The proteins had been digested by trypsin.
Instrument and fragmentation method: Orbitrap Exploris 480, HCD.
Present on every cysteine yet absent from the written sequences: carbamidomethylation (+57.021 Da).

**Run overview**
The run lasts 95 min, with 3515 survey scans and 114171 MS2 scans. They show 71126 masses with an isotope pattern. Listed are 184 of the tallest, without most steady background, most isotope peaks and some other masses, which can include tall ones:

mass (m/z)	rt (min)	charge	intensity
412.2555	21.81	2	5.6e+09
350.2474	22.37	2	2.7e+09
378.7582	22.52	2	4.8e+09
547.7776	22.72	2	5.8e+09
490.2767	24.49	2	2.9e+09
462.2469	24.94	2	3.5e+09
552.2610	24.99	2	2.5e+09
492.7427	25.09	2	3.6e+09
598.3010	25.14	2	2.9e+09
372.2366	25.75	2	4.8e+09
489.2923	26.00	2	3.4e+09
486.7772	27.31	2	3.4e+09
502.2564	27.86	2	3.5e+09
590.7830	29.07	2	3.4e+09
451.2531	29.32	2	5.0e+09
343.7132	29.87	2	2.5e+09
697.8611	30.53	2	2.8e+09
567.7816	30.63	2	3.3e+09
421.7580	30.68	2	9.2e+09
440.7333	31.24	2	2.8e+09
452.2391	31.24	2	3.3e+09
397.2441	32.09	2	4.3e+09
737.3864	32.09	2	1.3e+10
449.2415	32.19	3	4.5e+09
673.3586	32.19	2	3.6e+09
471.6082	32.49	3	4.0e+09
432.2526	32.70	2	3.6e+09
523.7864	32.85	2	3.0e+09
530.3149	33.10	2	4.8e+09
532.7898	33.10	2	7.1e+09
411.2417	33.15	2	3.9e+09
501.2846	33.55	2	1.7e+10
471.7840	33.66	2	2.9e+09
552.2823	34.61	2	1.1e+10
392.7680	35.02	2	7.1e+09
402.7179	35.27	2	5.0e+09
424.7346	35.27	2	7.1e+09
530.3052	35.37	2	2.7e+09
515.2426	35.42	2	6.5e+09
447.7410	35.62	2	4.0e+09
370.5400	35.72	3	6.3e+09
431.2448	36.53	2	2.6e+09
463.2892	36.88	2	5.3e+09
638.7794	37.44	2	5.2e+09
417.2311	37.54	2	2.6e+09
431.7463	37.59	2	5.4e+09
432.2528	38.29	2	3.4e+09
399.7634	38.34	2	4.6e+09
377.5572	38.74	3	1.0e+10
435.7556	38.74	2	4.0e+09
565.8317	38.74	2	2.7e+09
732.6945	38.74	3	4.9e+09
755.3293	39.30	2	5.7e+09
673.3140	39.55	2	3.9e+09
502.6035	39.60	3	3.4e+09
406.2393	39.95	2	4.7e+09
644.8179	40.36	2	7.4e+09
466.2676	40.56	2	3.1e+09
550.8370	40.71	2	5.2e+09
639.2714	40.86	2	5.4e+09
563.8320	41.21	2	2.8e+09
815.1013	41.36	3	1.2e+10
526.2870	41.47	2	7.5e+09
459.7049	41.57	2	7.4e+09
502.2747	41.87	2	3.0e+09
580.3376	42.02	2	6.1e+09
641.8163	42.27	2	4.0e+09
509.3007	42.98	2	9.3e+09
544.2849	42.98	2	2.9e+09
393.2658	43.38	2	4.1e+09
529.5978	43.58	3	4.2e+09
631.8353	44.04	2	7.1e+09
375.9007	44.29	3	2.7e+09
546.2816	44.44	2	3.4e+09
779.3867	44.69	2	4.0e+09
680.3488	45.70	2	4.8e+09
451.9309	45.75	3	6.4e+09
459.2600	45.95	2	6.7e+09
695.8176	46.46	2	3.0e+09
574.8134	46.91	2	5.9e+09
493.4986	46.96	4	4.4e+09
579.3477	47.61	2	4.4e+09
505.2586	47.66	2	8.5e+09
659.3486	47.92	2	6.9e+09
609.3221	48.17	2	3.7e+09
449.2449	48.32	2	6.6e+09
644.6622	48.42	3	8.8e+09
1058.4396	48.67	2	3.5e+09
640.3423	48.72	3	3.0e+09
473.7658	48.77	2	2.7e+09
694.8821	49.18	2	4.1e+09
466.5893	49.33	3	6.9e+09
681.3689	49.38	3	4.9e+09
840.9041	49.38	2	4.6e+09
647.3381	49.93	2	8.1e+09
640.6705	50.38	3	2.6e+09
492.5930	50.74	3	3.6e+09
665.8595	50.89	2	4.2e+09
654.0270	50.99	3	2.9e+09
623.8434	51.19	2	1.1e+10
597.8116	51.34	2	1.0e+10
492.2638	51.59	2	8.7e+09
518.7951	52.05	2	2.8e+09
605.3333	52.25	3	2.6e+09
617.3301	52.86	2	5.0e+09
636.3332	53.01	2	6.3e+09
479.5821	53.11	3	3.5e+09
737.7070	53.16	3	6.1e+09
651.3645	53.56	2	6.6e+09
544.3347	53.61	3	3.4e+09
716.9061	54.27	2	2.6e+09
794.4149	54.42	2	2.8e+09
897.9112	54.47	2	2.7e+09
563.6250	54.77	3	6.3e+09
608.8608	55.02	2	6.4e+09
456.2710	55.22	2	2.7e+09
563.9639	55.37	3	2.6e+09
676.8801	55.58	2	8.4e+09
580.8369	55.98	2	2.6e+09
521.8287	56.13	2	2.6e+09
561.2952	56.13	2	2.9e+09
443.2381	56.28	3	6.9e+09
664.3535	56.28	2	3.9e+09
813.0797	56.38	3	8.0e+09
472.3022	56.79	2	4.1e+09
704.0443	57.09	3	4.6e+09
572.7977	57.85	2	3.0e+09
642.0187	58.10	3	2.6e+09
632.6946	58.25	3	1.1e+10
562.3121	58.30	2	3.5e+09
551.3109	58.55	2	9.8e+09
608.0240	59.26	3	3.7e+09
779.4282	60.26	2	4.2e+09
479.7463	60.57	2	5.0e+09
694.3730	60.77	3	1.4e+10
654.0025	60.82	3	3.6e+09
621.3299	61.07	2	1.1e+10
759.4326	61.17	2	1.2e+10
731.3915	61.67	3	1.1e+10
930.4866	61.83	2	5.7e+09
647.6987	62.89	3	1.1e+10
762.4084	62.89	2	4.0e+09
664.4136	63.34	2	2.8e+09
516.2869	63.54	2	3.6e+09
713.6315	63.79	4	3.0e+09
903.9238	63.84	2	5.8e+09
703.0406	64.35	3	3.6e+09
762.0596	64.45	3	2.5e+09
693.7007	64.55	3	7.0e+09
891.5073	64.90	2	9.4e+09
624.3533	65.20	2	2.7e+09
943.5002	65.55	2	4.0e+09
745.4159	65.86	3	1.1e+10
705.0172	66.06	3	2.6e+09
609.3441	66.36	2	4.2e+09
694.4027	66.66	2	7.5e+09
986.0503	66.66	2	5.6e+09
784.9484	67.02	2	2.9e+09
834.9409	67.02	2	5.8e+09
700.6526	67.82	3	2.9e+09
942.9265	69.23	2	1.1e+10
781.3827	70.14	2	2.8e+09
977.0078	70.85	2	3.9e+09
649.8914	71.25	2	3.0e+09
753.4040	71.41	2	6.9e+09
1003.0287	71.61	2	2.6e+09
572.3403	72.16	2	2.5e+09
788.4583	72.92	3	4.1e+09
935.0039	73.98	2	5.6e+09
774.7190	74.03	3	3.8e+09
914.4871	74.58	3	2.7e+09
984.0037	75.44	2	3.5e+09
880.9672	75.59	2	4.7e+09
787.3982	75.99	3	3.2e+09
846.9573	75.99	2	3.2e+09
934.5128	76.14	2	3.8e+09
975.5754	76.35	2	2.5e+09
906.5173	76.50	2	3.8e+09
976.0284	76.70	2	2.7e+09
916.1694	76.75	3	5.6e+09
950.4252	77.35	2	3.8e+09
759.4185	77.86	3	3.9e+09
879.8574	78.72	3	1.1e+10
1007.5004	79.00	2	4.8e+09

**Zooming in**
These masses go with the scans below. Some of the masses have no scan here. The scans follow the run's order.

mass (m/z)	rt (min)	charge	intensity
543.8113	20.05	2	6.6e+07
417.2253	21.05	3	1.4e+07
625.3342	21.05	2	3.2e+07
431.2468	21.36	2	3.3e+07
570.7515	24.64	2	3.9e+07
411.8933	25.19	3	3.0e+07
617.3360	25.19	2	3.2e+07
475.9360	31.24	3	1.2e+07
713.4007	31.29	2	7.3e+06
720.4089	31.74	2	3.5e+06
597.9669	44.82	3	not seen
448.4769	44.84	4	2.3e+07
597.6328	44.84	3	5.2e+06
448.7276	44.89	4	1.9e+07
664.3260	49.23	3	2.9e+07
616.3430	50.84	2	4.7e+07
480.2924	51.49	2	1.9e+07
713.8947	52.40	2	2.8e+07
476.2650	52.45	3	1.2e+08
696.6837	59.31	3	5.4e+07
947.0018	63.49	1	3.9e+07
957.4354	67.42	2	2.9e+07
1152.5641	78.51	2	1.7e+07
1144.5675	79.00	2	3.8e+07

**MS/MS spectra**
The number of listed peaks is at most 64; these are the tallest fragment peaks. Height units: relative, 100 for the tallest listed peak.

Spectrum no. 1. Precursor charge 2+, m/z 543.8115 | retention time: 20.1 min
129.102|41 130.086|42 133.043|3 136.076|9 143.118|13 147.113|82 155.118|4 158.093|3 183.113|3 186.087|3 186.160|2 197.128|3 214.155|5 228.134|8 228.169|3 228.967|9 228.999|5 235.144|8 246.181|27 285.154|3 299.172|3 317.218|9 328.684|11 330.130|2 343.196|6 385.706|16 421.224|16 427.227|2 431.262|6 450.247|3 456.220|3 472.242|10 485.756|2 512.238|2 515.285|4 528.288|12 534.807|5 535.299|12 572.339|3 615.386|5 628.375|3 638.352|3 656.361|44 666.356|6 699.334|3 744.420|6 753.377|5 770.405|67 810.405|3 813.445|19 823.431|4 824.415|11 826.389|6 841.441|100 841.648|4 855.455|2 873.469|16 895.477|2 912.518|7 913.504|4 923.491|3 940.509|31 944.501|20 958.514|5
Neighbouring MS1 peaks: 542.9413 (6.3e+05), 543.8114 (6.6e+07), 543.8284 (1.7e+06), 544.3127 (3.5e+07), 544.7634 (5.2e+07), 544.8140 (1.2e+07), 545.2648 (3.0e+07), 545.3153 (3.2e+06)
Rank 1: K[+14.0157]AEEALNAVK (90%)
Assignments: [(129.10, "y1-H2O"), (130.09, "y1-NH3"), (147.11, "y1"), (158.09, "int. NA-CO"), (186.09, "int. NA"), (186.16, "a2"), (197.13, "b2-NH3"), (214.16, "b2"), (228.13, "int. LN"), (228.17, "y2-H2O"), (246.18, "y2"), (285.15, "int. NAV"), (299.17, "int. ALN"), (317.22, "y3"), (328.68, "b6²⁺"), (330.13, "int. AEE"), (343.20, "b3"), (385.71, "b7²⁺"), (421.22, "b8²⁺"), (431.26, "y4"), (472.24, "b4"), (534.81, "precursor-H2O²⁺"), (535.30, "precursor-NH3²⁺"), (615.39, "y6"), (638.35, "b6-H2O"), (656.36, "b6"), (744.42, "y7"), (753.38, "b7-NH3"), (770.41, "b7"), (813.45, "a8"), (823.43, "b8-H2O"), (824.42, "b8-NH3"), (841.44, "b8"), (855.46, "y8-H2O"), (873.47, "y8"), (912.52, "a9"), (923.49, "b9-NH3"), (940.51, "b9"), (944.50, "y9")]

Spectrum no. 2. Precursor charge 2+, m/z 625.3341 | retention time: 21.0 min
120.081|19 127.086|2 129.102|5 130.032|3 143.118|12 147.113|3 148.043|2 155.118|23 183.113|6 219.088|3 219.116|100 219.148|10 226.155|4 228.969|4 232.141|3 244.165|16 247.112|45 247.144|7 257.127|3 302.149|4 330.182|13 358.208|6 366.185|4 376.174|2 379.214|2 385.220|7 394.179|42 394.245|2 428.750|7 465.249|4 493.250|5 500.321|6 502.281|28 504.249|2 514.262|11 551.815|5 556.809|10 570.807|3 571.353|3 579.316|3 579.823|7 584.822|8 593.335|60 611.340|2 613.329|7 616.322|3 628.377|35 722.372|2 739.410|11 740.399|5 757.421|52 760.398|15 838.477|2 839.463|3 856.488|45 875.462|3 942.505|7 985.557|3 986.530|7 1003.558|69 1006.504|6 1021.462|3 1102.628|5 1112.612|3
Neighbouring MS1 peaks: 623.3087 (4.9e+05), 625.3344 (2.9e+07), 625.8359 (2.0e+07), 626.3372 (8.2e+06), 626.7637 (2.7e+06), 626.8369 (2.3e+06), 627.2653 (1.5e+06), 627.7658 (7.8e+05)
Rank 1: M[+15.9949]VFVEGAK[+14.0157]NPK (90%)
Assignments: [(120.08, "imm. F"), (129.10, "y1-H2O"), (147.11, "y1"), (183.11, "b2-CH4SO"), (219.12, "a2"), (219.15, "int. VF-CO"), (226.16, "y2-H2O"), (244.17, "y2"), (247.11, "b2"), (247.14, "int. VF"), (330.18, "b3-CH4SO"), (358.21, "y3"), (366.19, "a3"), (379.21, "y7²⁺"), (385.22, "int. GAK[+14.0157]N"), (394.18, "b3"), (428.75, "y8²⁺"), (465.25, "a4"), (493.25, "b4"), (500.32, "y4"), (502.28, "y9²⁺"), (551.82, "y10²⁺"), (571.35, "y5"), (593.34, "precursor-CH4SO²⁺"), (628.38, "y6"), (739.41, "y7-H2O"), (740.40, "y7-NH3"), (757.42, "y7"), (838.48, "y8-H2O"), (839.46, "y8-NH3"), (856.49, "y8"), (942.51, "b9-CH4SO"), (986.53, "y9-NH3"), (1003.56, "y9"), (1006.50, "b9"), (1102.63, "y10")]

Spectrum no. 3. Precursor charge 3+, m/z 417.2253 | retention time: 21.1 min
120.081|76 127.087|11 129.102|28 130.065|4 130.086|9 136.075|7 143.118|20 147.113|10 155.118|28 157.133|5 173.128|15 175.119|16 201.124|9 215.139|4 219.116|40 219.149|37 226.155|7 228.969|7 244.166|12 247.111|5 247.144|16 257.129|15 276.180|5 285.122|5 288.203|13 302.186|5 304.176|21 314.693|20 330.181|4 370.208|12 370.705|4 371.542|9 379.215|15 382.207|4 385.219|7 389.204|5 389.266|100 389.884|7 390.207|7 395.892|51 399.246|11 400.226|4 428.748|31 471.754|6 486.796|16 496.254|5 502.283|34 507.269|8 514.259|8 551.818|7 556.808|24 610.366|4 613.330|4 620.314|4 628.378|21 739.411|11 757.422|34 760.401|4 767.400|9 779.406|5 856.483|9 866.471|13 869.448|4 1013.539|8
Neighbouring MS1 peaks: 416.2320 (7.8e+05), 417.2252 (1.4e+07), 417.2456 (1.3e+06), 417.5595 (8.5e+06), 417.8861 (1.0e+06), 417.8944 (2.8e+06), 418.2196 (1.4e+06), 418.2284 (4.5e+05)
Same neutral mass as scan 2, at another charge and at about the same time. The peaks in common include scan 2's y2, y6, y7, y7²⁺, y8, y8²⁺, y9²⁺ and y10²⁺.
Rank 1: M[+15.9949]VFVEGAK[+14.0157]NPK (85%)
Assignments: [(120.08, "imm. F"), (129.10, "y1-H2O"), (130.09, "y1-NH3"), (147.11, "y1"), (219.12, "a2"), (226.16, "y2-H2O"), (244.17, "y2"), (247.11, "b2"), (314.69, "y6²⁺"), (330.18, "b3-CH4SO"), (370.21, "y7-H2O²⁺"), (370.71, "y7-NH3²⁺"), (379.22, "y7²⁺"), (385.22, "int. GAK[+14.0157]N"), (395.89, "precursor-CH4SO³⁺"), (428.75, "y8²⁺"), (502.28, "y9²⁺"), (551.82, "y10²⁺"), (628.38, "y6"), (739.41, "y7-H2O"), (757.42, "y7"), (856.48, "y8")]

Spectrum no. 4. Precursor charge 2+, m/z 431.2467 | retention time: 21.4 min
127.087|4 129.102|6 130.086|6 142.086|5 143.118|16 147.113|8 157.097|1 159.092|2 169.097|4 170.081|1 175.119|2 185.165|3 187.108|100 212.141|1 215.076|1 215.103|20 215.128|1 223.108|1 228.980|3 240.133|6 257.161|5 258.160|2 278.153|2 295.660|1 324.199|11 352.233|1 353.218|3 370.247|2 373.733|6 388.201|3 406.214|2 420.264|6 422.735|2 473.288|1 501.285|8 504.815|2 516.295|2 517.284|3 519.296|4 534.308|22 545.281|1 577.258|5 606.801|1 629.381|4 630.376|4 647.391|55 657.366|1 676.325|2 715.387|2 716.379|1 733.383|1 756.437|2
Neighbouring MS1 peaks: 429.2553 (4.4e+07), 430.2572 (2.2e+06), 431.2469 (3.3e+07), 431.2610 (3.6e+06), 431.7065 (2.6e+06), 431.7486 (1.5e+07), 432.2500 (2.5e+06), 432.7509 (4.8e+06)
Rank 1: DVLNK[+14.0157]MK (90%)
Assignments: [(129.10, "y1-H2O"), (130.09, "y1-NH3"), (147.11, "y1"), (187.11, "a2"), (215.10, "b2"), (257.16, "int. NK[+14.0157]"), (278.15, "y2"), (324.20, "y5²⁺"), (370.25, "int. LNK[+14.0157]"), (373.73, "y6²⁺"), (388.20, "int. NK[+14.0157]M"), (420.26, "y3"), (422.74, "precursor-NH3²⁺"), (501.29, "int. LNK[+14.0157]M"), (516.30, "y4-H2O"), (517.28, "y4-NH3"), (534.31, "y4"), (647.39, "y5"), (715.39, "b6")]

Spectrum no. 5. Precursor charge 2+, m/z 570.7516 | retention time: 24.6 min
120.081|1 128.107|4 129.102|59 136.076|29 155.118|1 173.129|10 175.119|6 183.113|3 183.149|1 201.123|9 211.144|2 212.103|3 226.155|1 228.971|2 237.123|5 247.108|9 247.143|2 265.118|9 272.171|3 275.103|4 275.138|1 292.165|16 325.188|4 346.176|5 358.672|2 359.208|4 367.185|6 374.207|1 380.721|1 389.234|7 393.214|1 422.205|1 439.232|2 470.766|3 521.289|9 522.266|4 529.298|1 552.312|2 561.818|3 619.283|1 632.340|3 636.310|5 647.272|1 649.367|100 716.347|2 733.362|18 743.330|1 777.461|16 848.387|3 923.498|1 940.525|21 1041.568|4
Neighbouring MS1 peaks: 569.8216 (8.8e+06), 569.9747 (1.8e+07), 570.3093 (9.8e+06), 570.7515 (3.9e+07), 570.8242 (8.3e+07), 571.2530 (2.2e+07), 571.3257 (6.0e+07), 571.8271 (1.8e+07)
Rank 1: EYDPNYSPR (99%)
Assignments: [(136.08, "imm. Y"), (175.12, "y1"), (265.12, "a2"), (272.17, "y2"), (275.10, "b2-H2O"), (358.67, "y6-NH3²⁺"), (359.21, "y3"), (367.19, "y6²⁺"), (522.27, "y4"), (619.28, "y5-NH3"), (636.31, "y5"), (733.36, "y6"), (848.39, "y7")]

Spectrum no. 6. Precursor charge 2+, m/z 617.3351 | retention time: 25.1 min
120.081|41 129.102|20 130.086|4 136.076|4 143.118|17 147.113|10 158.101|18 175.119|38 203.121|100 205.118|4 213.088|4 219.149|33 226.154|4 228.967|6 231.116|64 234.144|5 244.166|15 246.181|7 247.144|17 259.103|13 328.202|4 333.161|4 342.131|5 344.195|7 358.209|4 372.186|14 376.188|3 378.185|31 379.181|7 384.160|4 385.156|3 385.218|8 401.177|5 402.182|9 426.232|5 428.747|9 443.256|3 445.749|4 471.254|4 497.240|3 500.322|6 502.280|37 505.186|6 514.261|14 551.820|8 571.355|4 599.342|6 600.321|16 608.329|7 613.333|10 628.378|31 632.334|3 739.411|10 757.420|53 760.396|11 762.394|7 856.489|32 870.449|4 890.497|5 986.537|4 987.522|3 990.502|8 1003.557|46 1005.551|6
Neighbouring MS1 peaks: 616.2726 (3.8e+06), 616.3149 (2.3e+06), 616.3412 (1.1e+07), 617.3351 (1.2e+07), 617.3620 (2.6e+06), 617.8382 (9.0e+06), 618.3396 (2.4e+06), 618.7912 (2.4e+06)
Relative to scan 2, this peptide measures about 16.00 Da lighter. Recurring here: that scan's y5, y6, y7, y8, y8²⁺, y9, y9²⁺ and y10²⁺. Moved by the same mass: that scan's b2 to 231.12, b3 to 378.19, b9 to 990.50.
Rank 1: MVFVEGAK[+14.0157]NPK (90%)
Assignments: [(120.08, "imm. F"), (129.10, "y1-H2O"), (130.09, "y1-NH3"), (147.11, "y1"), (203.12, "a2"), (219.15, "int. VF-CO"), (226.15, "y2-H2O"), (231.12, "b2"), (244.17, "y2"), (247.14, "int. VF"), (358.21, "y3"), (376.19, "int. FVE"), (378.19, "b3"), (385.22, "int. GAK[+14.0157]N"), (428.75, "y8²⁺"), (500.32, "y4"), (502.28, "y9²⁺"), (551.82, "y10²⁺"), (571.36, "y5"), (608.33, "precursor-H2O²⁺"), (628.38, "y6"), (739.41, "y7-H2O"), (757.42, "y7"), (856.49, "y8"), (986.54, "y9-NH3"), (990.50, "b9"), (1003.56, "y9")]

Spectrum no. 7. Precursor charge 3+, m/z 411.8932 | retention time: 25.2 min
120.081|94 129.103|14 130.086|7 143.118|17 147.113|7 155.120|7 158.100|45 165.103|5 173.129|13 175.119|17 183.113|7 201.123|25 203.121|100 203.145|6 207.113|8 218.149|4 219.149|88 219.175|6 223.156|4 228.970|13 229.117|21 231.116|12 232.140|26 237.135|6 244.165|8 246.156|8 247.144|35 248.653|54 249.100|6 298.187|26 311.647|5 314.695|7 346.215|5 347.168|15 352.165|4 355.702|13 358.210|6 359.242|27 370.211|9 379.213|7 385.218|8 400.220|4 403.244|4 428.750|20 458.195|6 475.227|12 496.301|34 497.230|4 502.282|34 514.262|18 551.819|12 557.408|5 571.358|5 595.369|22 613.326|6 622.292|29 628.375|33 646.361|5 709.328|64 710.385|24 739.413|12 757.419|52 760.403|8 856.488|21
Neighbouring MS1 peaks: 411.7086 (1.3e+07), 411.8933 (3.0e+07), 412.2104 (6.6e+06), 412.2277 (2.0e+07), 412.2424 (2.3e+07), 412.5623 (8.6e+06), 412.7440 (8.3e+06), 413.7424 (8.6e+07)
Same neutral mass as scan 6, in a different charge state and at about the same time. The peaks in common include scan 6's y3, y5, y6, y7, y8, y8²⁺, y9²⁺ and y10²⁺.
Rank 1: MVFVEGAK[+14.0157]NPK (85%)
Assignments: [(120.08, "imm. F"), (129.10, "y1-H2O"), (130.09, "y1-NH3"), (147.11, "y1"), (203.12, "a2"), (231.12, "b2"), (244.17, "y2"), (314.70, "y6²⁺"), (346.22, "int. VFV"), (358.21, "y3"), (370.21, "y7-H2O²⁺"), (379.21, "y7²⁺"), (385.22, "int. GAK[+14.0157]N"), (400.22, "int. EGAK[+14.0157]"), (428.75, "y8²⁺"), (502.28, "y9²⁺"), (551.82, "y10²⁺"), (571.36, "y5"), (628.38, "y6"), (739.41, "y7-H2O"), (757.42, "y7"), (856.49, "y8")]

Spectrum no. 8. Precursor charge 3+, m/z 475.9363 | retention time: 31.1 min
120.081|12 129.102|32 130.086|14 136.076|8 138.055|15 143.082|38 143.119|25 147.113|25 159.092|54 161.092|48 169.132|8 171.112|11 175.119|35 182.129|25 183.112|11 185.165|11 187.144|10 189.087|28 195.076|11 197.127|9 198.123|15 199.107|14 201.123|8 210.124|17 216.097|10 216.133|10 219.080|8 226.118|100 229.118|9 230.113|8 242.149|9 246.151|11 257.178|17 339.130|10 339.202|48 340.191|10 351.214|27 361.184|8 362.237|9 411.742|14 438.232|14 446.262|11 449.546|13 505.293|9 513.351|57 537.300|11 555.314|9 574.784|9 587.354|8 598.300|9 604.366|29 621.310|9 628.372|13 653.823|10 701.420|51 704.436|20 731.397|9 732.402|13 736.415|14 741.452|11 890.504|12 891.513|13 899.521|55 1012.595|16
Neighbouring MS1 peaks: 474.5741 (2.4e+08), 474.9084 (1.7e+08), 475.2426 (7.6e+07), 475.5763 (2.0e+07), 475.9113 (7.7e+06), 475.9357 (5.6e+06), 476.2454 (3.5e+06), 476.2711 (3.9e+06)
Rank 1: STPQIPTPEISKK (99%)
Assignments: [(129.10, "y1-H2O"), (130.09, "y1-NH3"), (147.11, "y1"), (161.09, "a2"), (189.09, "b2"), (339.20, "int. PQI"), (351.21, "y6²⁺"), (362.24, "y3"), (537.30, "int. PQIPT"), (555.31, "int. PEISK"), (604.37, "y5"), (701.42, "y6"), (899.52, "y8"), (1012.60, "y9")]

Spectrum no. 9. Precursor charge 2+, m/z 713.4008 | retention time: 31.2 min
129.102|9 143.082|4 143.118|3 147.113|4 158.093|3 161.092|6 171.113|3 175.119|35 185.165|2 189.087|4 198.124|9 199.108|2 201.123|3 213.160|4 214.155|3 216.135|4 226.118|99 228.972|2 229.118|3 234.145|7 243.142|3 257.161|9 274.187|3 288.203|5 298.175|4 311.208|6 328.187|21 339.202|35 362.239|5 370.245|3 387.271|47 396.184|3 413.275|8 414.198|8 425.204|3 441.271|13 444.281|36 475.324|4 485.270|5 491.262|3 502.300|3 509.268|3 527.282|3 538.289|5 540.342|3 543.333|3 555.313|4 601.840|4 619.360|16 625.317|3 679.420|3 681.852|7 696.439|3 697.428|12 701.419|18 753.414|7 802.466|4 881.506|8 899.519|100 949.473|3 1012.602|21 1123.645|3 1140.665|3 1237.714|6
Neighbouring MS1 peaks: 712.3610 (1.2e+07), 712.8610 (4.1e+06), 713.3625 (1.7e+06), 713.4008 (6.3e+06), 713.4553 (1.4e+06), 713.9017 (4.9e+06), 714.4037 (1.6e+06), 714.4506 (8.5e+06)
The same neutral mass as scan 8, in a different charge state and at about the same time. Shared peaks include that scan's b2, y1, y3, y6, y8 and y9.
Rank 1: STPQIPTPEISKK (95%)
Assignments: [(129.10, "y1-H2O"), (147.11, "y1"), (161.09, "a2"), (189.09, "b2"), (339.20, "int. PQI"), (362.24, "y3"), (396.18, "b4-H2O"), (414.20, "b4"), (425.20, "int. PTPE"), (475.32, "y4"), (509.27, "b5-H2O"), (527.28, "b5"), (538.29, "int. PTPEI"), (555.31, "int. PEISK"), (619.36, "y11²⁺"), (625.32, "int. PTPEIS"), (701.42, "y6"), (802.47, "y7"), (881.51, "y8-H2O"), (899.52, "y8"), (1012.60, "y9"), (1123.65, "y10-NH3"), (1140.67, "y10"), (1237.71, "y11")]

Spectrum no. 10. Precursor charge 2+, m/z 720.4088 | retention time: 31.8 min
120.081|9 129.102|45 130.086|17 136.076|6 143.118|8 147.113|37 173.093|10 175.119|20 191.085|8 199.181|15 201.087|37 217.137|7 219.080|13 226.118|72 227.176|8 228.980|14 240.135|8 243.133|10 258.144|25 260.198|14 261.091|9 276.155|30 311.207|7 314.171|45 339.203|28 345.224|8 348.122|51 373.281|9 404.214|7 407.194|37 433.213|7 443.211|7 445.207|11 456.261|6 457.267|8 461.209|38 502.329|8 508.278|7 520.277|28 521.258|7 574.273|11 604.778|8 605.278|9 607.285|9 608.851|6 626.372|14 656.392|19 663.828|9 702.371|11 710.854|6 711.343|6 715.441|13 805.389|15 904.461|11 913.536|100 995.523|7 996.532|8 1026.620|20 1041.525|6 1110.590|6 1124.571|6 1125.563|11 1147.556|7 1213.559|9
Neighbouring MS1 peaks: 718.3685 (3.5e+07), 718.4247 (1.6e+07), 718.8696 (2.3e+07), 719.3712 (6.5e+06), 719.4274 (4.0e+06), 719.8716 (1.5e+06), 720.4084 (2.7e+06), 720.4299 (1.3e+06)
Rank 1: STPQIPTPEISK[+14.0157]K (30%); else STPQIPTPE[+14.0157]ISKK (10%)
The peaks do not settle the modification site.
Assignments (first sequence): [(129.10, "y1-H2O"), (130.09, "y1-NH3"), (147.11, "y1"), (258.14, "a3"), (339.20, "int. PQI"), (457.27, "y8²⁺"), (626.37, "y11²⁺"), (715.44, "y6"), (913.54, "y8"), (1026.62, "y9")]

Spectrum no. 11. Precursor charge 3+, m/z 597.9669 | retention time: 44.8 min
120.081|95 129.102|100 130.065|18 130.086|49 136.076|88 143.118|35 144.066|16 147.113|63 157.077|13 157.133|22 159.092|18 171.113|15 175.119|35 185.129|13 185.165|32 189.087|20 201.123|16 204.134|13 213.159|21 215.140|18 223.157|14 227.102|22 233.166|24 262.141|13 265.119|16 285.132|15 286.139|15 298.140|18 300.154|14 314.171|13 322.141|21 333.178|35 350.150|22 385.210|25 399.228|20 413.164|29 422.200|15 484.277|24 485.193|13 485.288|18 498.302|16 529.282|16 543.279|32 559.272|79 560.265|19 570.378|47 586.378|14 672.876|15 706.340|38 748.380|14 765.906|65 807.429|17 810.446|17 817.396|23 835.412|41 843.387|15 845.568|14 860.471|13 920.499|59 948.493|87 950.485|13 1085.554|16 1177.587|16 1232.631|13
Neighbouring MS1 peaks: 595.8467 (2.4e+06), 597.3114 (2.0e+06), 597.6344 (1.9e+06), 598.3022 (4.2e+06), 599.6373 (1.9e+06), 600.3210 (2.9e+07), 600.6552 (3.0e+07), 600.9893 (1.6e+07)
Rank 1: LREWYSIHFPEADK picked at isotope +1 (99%)
Assignments: [(120.08, "imm. F"), (129.10, "y1-H2O"), (130.09, "y1-NH3"), (136.08, "imm. Y"), (147.11, "y1"), (159.09, "imm. W"), (201.12, "int. SI"), (227.10, "int. PE"), (262.14, "y2"), (285.13, "int. HF"), (298.14, "int. PEA"), (333.18, "y3"), (350.15, "int. WY"), (413.16, "int. PEAD"), (422.20, "y7²⁺"), (543.28, "b8²⁺"), (559.27, "y5"), (706.34, "y6"), (748.38, "b5"), (817.40, "b6-H2O"), (835.41, "b6"), (920.50, "a7"), (948.49, "b7"), (1085.55, "b8"), (1232.63, "b9")]

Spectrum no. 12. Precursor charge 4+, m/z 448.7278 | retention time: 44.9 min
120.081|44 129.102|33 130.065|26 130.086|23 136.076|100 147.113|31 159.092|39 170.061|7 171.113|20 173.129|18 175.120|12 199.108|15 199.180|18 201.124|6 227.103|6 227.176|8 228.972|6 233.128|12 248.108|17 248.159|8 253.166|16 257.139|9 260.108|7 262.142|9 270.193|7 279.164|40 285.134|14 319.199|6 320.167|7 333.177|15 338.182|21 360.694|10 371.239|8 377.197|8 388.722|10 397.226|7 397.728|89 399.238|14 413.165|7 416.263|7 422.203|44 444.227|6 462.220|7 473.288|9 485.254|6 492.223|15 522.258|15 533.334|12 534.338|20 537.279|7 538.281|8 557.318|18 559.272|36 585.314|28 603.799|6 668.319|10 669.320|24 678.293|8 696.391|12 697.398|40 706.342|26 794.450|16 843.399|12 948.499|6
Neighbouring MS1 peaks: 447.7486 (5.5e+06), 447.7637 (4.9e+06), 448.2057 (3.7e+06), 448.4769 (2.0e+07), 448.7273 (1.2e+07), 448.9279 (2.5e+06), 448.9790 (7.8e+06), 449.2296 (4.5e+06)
Rank 1: LREWYSIHFPEADK picked at isotope +1 (99%)
Assignments: [(120.08, "imm. F"), (129.10, "y1-H2O"), (130.09, "y1-NH3"), (136.08, "imm. Y"), (147.11, "y1"), (159.09, "imm. W"), (173.13, "int. SI-CO"), (199.11, "int. PE-CO"), (201.12, "int. SI"), (227.10, "int. PE"), (253.17, "b2-NH3"), (257.14, "int. HF-CO"), (262.14, "y2"), (270.19, "b2"), (285.13, "int. HF"), (333.18, "y3"), (338.18, "int. SIH"), (371.24, "a3"), (399.24, "b3"), (413.17, "int. PEAD"), (422.20, "y7²⁺"), (462.22, "y4"), (485.25, "int. SIHF"), (522.26, "y9²⁺"), (557.32, "a4"), (559.27, "y5"), (585.31, "b4"), (603.80, "y10²⁺"), (706.34, "y6"), (843.40, "y7"), (948.50, "b7")]

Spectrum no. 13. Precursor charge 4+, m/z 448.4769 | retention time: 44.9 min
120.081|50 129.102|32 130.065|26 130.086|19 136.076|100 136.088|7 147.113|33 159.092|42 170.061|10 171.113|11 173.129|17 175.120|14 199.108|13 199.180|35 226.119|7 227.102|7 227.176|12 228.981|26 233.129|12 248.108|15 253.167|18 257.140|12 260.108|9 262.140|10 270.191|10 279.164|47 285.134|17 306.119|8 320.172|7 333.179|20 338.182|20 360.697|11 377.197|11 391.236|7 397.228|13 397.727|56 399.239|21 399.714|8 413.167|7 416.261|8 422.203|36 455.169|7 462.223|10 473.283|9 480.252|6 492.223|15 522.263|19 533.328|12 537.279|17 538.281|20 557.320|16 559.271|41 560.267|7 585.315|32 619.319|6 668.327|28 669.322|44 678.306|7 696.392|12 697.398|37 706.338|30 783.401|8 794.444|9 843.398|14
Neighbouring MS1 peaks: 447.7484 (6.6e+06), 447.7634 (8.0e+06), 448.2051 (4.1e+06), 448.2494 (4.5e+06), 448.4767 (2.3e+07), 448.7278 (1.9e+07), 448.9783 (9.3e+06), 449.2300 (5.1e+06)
Rank 1: LREWYSIHFPEADK (99%)
Assignments: [(120.08, "imm. F"), (129.10, "y1-H2O"), (130.09, "y1-NH3"), (136.08, "imm. Y"), (147.11, "y1"), (159.09, "imm. W"), (199.11, "int. PE-CO"), (227.10, "int. PE"), (253.17, "b2-NH3"), (257.14, "int. HF-CO"), (262.14, "y2"), (270.19, "b2"), (285.13, "int. HF"), (320.17, "int. SIH-H2O"), (333.18, "y3"), (338.18, "int. SIH"), (399.24, "b3"), (413.17, "int. PEAD"), (422.20, "y7²⁺"), (462.22, "y4"), (522.26, "y9²⁺"), (557.32, "a4"), (559.27, "y5"), (585.32, "b4"), (706.34, "y6"), (843.40, "y7")]

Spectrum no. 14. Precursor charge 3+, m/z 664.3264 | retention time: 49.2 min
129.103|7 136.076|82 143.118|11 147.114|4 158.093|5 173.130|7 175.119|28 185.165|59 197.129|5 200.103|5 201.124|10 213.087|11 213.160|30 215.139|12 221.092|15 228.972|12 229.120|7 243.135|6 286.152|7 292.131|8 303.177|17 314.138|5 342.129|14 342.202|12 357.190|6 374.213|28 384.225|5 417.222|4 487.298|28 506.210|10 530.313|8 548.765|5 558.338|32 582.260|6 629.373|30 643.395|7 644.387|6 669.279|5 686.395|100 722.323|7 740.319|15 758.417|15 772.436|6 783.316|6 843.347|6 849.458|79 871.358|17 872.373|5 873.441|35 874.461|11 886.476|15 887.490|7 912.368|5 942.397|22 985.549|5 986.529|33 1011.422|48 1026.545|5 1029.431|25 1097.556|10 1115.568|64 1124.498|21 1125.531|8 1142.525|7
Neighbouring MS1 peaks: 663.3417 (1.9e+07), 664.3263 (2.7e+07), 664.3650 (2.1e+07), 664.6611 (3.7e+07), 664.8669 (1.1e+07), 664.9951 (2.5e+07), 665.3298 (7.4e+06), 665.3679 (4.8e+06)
Rank 1: VESEHSAMASIYGAALAGAR (99%)
Assignments: [(136.08, "imm. Y"), (158.09, "y1-NH3"), (175.12, "y1"), (200.10, "int. GAA"), (201.12, "a2"), (221.09, "int. YG"), (229.12, "b2"), (286.15, "y3-NH3"), (292.13, "int. YGA"), (303.18, "y3"), (357.19, "y4-NH3"), (374.21, "y4"), (487.30, "y5"), (506.21, "b10-H2O²⁺"), (558.34, "y6"), (582.26, "b5"), (629.37, "y7"), (669.28, "b6"), (686.40, "y8"), (722.32, "b7-H2O"), (740.32, "b7"), (849.46, "y9"), (871.36, "b8"), (942.40, "b9"), (1011.42, "b10-H2O"), (1029.43, "b10"), (1124.50, "b11-H2O"), (1142.53, "b11")]

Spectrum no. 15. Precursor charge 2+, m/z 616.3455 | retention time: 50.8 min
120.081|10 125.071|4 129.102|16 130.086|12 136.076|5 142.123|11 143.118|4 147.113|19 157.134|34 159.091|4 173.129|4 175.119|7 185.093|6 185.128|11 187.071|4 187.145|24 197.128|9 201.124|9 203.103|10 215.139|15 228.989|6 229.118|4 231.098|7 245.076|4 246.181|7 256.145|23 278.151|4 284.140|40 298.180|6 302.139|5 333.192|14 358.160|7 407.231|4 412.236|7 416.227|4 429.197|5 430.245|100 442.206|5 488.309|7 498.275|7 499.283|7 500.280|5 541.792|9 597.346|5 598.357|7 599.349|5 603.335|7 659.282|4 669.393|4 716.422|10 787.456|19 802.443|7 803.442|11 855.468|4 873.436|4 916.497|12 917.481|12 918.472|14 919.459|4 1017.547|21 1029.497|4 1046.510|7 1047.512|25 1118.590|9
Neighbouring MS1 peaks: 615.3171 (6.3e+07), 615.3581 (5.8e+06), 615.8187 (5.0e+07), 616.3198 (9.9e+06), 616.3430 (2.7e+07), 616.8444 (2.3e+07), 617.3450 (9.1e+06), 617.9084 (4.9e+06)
Rank 1: ITTEALDEIVK (99%)
Assignments: [(129.10, "y1-H2O"), (130.09, "y1-NH3"), (147.11, "y1"), (187.15, "a2"), (197.13, "b2-H2O"), (215.14, "b2"), (246.18, "y2"), (298.18, "b3-H2O"), (358.16, "int. LDE"), (429.20, "int. EALD"), (488.31, "y4"), (603.34, "y5"), (716.42, "y6"), (787.46, "y7"), (916.50, "y8"), (1017.55, "y9"), (1118.59, "y10")]

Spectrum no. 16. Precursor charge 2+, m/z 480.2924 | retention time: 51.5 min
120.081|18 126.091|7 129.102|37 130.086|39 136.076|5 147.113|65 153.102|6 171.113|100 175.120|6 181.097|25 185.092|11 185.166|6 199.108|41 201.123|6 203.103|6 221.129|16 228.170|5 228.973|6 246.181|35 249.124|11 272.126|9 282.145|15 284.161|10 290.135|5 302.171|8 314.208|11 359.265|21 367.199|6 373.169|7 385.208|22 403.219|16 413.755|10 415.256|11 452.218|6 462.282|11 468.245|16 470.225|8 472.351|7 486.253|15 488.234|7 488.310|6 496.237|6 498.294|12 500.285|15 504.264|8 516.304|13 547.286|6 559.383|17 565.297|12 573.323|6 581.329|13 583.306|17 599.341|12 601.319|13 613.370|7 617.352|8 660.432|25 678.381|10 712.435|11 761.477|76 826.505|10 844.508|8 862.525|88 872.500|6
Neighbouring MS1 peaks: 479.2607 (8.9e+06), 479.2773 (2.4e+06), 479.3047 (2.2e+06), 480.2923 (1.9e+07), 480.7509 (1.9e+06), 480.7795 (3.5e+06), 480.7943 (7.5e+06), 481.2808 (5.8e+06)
Rank 1: PTTTSLLVK (99%)
Assignments: [(129.10, "y1-H2O"), (130.09, "y1-NH3"), (147.11, "y1"), (171.11, "a2"), (181.10, "b2-H2O"), (185.09, "int. TT-H2O"), (199.11, "b2"), (201.12, "int. SL"), (203.10, "int. TT"), (228.17, "y2-H2O"), (246.18, "y2"), (272.13, "int. TTS-H2O"), (282.15, "b3-H2O"), (284.16, "int. TSL-H2O"), (290.14, "int. TTS"), (302.17, "int. TSL"), (314.21, "int. SLL"), (359.27, "y3"), (403.22, "int. TTSL"), (415.26, "int. TSLL"), (470.23, "b5-H2O"), (472.35, "y4"), (488.23, "b5"), (559.38, "y5"), (573.32, "a6"), (583.31, "b6-H2O"), (601.32, "b6"), (660.43, "y6"), (761.48, "y7"), (844.51, "y8-H2O"), (862.53, "y8")]

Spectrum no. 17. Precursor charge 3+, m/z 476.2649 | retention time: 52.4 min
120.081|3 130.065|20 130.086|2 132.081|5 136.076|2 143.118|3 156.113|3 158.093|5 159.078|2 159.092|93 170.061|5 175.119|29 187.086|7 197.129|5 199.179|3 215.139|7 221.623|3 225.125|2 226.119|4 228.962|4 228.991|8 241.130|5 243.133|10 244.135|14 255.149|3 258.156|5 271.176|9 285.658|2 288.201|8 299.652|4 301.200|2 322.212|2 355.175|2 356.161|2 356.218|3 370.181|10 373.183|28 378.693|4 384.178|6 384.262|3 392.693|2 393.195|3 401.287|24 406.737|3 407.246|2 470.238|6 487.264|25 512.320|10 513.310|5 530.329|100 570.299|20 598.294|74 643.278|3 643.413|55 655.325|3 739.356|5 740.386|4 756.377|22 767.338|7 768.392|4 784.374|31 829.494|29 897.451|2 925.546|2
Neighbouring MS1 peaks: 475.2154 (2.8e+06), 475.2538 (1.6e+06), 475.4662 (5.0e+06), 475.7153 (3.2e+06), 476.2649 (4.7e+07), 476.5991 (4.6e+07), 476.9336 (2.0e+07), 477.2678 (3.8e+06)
Rank 1: TRDPQWIELIR (99%)
Assignments: [(158.09, "y1-NH3"), (159.09, "imm. W"), (175.12, "y1"), (215.14, "int. IE-CO"), (225.13, "int. IE-H2O"), (226.12, "int. PQ"), (241.13, "b2-NH3"), (243.13, "int. IE"), (258.16, "b2"), (271.18, "y2-NH3"), (288.20, "y2"), (299.65, "b5²⁺"), (322.21, "y5²⁺"), (355.18, "b3-H2O"), (356.16, "b3-NH3"), (356.22, "int. IEL"), (373.18, "b3"), (384.18, "b6-NH3²⁺"), (384.26, "y3-NH3"), (392.69, "b6²⁺"), (401.29, "y3"), (406.74, "y6-NH3²⁺"), (470.24, "b4"), (512.32, "y4-H2O"), (530.33, "y4"), (570.30, "b9²⁺"), (598.29, "b5"), (643.41, "y5"), (756.38, "a6"), (784.37, "b6"), (829.49, "y6"), (897.45, "b7")]

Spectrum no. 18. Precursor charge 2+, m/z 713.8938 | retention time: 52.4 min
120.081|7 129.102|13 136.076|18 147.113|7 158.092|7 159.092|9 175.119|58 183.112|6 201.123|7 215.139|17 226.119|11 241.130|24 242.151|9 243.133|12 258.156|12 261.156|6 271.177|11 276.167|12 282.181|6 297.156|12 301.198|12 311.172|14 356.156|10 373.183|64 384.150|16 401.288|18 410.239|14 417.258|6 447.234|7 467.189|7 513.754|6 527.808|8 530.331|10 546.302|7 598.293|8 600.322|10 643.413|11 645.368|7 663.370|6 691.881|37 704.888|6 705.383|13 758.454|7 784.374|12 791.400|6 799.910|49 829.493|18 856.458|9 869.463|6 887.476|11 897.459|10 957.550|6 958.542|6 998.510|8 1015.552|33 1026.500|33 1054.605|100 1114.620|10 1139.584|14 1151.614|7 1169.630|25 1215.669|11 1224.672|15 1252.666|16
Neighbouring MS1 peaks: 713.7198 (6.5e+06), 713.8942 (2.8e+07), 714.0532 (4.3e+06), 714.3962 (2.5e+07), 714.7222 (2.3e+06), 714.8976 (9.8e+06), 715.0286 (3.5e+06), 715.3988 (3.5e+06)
Same neutral mass as scan 17, in a different charge state and at about the same time. Shared peaks include scan 17's b5, b6, b7, y1, y3, y4, y5 and y6.
Rank 1: TRDPQWIELIR (99%)
Assignments: [(158.09, "y1-NH3"), (159.09, "imm. W"), (175.12, "y1"), (215.14, "int. IE-CO"), (226.12, "int. PQ"), (241.13, "b2-NH3"), (243.13, "int. IE"), (258.16, "b2"), (271.18, "y2-NH3"), (356.16, "b3-NH3"), (373.18, "b3"), (401.29, "y3"), (513.75, "b8²⁺"), (527.81, "y8²⁺"), (530.33, "y4"), (598.29, "b5"), (643.41, "y5"), (663.37, "y10²⁺"), (704.89, "precursor-H2O²⁺"), (705.38, "precursor-NH3²⁺"), (784.37, "b6"), (829.49, "y6"), (869.46, "a7"), (897.46, "b7"), (957.55, "y7"), (998.51, "a8"), (1026.50, "b8"), (1054.61, "y8"), (1139.58, "b9"), (1151.61, "y9-H2O"), (1169.63, "y9"), (1224.67, "a10"), (1252.67, "b10")]

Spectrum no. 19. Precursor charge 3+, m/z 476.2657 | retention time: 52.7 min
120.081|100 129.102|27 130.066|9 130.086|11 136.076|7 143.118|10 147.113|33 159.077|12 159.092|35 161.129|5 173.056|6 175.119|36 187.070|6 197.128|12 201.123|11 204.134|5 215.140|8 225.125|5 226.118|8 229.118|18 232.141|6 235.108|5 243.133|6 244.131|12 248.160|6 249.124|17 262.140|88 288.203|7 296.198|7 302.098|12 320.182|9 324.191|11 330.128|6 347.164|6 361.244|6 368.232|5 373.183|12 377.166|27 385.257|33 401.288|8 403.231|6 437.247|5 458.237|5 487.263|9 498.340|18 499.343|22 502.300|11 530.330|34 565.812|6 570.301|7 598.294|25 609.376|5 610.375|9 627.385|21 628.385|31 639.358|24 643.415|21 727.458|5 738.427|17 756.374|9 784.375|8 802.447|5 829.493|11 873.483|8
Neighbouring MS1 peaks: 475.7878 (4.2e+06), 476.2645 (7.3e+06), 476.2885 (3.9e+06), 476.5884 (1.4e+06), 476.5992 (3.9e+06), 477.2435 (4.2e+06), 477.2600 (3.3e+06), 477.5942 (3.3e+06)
The same neutral mass as scan 18, at another charge and at about the same time. Recurring here: that scan's b3, b5, b6, y1, y3, y4, y5 and y6.
Rank 1: TRDPQWIELIR (99%)
Assignments: [(159.09, "imm. W"), (175.12, "y1"), (288.20, "y2"), (373.18, "b3"), (401.29, "y3"), (530.33, "y4"), (570.30, "b9²⁺"), (598.29, "b5"), (643.42, "y5"), (784.38, "b6"), (829.49, "y6")]

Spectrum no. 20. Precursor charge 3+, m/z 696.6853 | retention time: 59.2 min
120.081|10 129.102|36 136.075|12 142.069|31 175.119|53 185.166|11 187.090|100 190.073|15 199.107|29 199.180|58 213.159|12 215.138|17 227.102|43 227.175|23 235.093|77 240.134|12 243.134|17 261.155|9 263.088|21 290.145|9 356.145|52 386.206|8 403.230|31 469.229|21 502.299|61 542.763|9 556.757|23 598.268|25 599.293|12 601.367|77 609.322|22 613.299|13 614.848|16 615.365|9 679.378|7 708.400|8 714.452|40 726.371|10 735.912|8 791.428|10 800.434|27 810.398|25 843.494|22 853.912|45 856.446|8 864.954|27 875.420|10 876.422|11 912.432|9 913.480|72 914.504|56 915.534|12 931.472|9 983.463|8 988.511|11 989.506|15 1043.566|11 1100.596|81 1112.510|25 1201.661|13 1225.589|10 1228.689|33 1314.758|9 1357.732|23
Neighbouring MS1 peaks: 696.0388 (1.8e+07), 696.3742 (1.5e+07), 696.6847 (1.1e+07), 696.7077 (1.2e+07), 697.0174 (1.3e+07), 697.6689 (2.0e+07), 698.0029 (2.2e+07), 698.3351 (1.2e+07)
Rank 1: MMPEELERGD[+14.0157]AEIVVLDK (15%); else MMPEELERGDAEIVVLD[+14.0157]K (10%); else MMPEELERGDAE[+14.0157]IVVLDK (5%); else MMPEELER[+14.0157]GDAEIVVLDK (5%)
The peaks do not settle the modification site.
Assignments (first sequence): [(129.10, "y1-H2O"), (235.09, "a2"), (263.09, "b2"), (356.15, "int. PEE"), (469.23, "int. PEEL"), (598.27, "int. PEELE"), (609.32, "y16³⁺"), (614.85, "y11²⁺"), (735.91, "y13²⁺"), (791.43, "y14-H2O²⁺"), (800.43, "y14²⁺"), (856.45, "y15-NH3²⁺"), (864.95, "y15²⁺"), (913.48, "y16²⁺"), (1228.69, "y11"), (1357.73, "y12")]

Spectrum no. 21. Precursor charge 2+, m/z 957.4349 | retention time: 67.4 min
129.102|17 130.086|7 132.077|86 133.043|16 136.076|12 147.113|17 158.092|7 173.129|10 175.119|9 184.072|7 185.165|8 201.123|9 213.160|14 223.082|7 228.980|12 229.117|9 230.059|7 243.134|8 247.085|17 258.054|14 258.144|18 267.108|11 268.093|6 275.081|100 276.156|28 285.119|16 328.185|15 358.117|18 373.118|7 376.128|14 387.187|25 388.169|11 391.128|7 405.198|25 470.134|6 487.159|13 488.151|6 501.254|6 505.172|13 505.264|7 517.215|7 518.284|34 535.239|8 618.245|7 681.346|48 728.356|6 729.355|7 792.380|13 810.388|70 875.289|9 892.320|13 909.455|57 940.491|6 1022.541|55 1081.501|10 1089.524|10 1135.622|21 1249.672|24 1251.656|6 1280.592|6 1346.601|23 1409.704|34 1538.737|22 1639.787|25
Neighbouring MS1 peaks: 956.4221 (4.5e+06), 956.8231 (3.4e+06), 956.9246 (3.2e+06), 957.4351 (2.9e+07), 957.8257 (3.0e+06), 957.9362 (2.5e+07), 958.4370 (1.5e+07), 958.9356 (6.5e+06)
Rank 1: NCTECNLLVEYLEEK (99%)
Assignments: [(129.10, "y1-H2O"), (130.09, "y1-NH3"), (133.04, "imm. C(cam)"), (136.08, "imm. Y"), (147.11, "y1"), (185.17, "int. LV-CO"), (201.12, "int. VE-CO"), (213.16, "int. LV"), (229.12, "int. VE"), (243.13, "int. LE"), (247.09, "a2"), (258.05, "b2-NH3"), (258.14, "y2-H2O"), (275.08, "b2"), (276.16, "y2"), (358.12, "b3-H2O"), (373.12, "int. CTE-H2O"), (376.13, "b3"), (387.19, "y3-H2O"), (388.17, "y3-NH3"), (391.13, "int. CTE"), (405.20, "y3"), (487.16, "b4-H2O"), (501.25, "y4-NH3"), (505.17, "b4"), (505.26, "int. LVEY"), (518.28, "y4"), (535.24, "int. EYLE"), (681.35, "y5"), (792.38, "y6-H2O"), (810.39, "y6"), (909.46, "y7"), (1022.54, "y8"), (1135.62, "y9"), (1249.67, "y10"), (1409.70, "y11"), (1538.74, "y12"), (1639.79, "y13")]

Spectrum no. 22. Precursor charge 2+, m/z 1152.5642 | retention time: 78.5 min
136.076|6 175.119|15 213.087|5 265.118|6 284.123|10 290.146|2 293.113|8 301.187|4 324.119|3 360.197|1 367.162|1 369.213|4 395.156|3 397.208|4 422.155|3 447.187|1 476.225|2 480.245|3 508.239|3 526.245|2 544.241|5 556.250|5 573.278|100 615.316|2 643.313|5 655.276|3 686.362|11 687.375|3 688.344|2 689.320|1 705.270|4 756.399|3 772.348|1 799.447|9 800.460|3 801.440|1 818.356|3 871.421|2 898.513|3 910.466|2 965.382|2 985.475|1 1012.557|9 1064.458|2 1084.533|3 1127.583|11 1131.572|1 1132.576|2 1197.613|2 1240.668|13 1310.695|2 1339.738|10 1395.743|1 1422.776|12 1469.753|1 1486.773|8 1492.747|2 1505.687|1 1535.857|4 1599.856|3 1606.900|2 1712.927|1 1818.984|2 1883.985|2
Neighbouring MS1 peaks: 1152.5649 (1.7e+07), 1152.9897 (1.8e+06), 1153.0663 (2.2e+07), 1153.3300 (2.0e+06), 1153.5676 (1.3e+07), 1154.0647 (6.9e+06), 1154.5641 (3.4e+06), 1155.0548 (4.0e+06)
Rank 1: YEEPDAIM[+15.9949]VLDNVLIPWDR (99%)
Assignments: [(136.08, "imm. Y"), (175.12, "y1"), (213.09, "int. PD"), (265.12, "a2"), (284.12, "int. PDA"), (290.15, "y2"), (293.11, "b2"), (360.20, "int. IM[+15.9949]V"), (397.21, "int. PDAI"), (422.16, "b3"), (447.19, "int. DAIM[+15.9949]"), (476.23, "y3"), (544.24, "int. PDAIM[+15.9949]"), (556.25, "y4-NH3"), (573.28, "y4"), (643.31, "int. PDAIM[+15.9949]V"), (686.36, "y5"), (705.27, "b6"), (799.45, "y6"), (818.36, "b7"), (898.51, "y7"), (965.38, "b8"), (1012.56, "y8"), (1064.46, "b9"), (1127.58, "y9"), (1240.67, "y10"), (1339.74, "y11"), (1422.78, "y12-CH4SO"), (1469.75, "y12-NH3"), (1486.77, "y12"), (1505.69, "b13"), (1535.86, "y13-CH4SO"), (1599.86, "y13"), (1606.90, "y14-CH4SO"), (1818.98, "y16-CH4SO")]

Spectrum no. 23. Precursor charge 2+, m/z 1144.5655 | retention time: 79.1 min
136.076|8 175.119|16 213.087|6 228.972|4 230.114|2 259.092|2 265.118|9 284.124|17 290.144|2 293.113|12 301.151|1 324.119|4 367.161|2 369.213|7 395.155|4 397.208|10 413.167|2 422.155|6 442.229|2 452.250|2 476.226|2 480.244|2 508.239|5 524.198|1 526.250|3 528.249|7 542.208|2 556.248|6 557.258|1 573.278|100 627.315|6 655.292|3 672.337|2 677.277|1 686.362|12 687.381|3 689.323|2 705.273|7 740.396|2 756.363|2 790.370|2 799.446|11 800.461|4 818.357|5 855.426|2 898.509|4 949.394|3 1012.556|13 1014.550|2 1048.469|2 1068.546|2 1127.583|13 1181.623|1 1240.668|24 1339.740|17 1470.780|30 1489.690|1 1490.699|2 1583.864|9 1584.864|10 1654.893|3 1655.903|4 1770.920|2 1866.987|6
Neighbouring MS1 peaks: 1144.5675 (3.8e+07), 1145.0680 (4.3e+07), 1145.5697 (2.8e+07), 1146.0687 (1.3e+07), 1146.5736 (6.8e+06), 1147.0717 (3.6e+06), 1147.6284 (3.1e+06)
Relative to scan 22, this peptide measures about 16.00 Da lighter. Shared peaks include scan 22's y4, y5, y6, y7, y8, y9, y10 and y11. Shifted by that mass: scan 22's b8 to 949.39, b9 to 1048.47, b13 to 1489.69, y12 to 1470.78, y13 to 1583.86.
Rank 1: YEEPDAIMVLDNVLIPWDR (99%)
Assignments: [(136.08, "imm. Y"), (175.12, "y1"), (213.09, "int. PD"), (259.09, "int. EE"), (265.12, "a2"), (284.12, "int. PDA"), (290.14, "y2"), (293.11, "b2"), (397.21, "int. PDAI"), (413.17, "int. EPDA"), (422.16, "b3"), (442.23, "int. VLDN"), (476.23, "y3"), (528.25, "int. PDAIM"), (556.25, "y4-NH3"), (573.28, "y4"), (627.32, "int. PDAIMV"), (677.28, "a6"), (686.36, "y5"), (705.27, "b6"), (799.45, "y6"), (818.36, "b7"), (898.51, "y7"), (949.39, "b8"), (1012.56, "y8"), (1048.47, "b9"), (1127.58, "y9"), (1240.67, "y10"), (1339.74, "y11"), (1470.78, "y12"), (1489.69, "b13"), (1490.70, "b13 13C"), (1583.86, "y13"), (1584.86, "y13 13C"), (1654.89, "y14"), (1655.90, "y14 13C"), (1866.99, "y16")]

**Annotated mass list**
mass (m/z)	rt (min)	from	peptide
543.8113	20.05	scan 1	K[+14.0157]AEEALNAVK
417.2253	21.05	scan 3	M[+15.9949]VFVEGAK[+14.0157]NPK
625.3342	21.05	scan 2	M[+15.9949]VFVEGAK[+14.0157]NPK
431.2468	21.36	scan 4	DVLNK[+14.0157]MK
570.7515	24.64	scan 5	EYDPNYSPR
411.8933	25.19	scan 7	MVFVEGAK[+14.0157]NPK
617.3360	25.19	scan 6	MVFVEGAK[+14.0157]NPK
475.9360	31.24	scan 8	STPQIPTPEISKK
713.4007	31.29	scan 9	STPQIPTPEISKK
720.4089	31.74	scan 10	STPQIPTPEISK[+14.0157]K (only a guess)
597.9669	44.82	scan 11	LREWYSIHFPEADK picked at isotope +1
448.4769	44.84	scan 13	LREWYSIHFPEADK
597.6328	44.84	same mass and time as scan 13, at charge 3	LREWYSIHFPEADK
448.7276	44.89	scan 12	LREWYSIHFPEADK picked at isotope +1
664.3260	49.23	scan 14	VESEHSAMASIYGAALAGAR
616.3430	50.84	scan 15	ITTEALDEIVK
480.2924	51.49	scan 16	PTTTSLLVK
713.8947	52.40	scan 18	TRDPQWIELIR
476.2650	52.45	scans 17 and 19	TRDPQWIELIR
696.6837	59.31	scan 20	MMPEELERGD[+14.0157]AEIVVLDK (only a guess)
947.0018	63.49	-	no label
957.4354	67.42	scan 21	NCTECNLLVEYLEEK
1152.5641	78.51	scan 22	YEEPDAIM[+15.9949]VLDNVLIPWDR
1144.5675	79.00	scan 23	YEEPDAIMVLDNVLIPWDR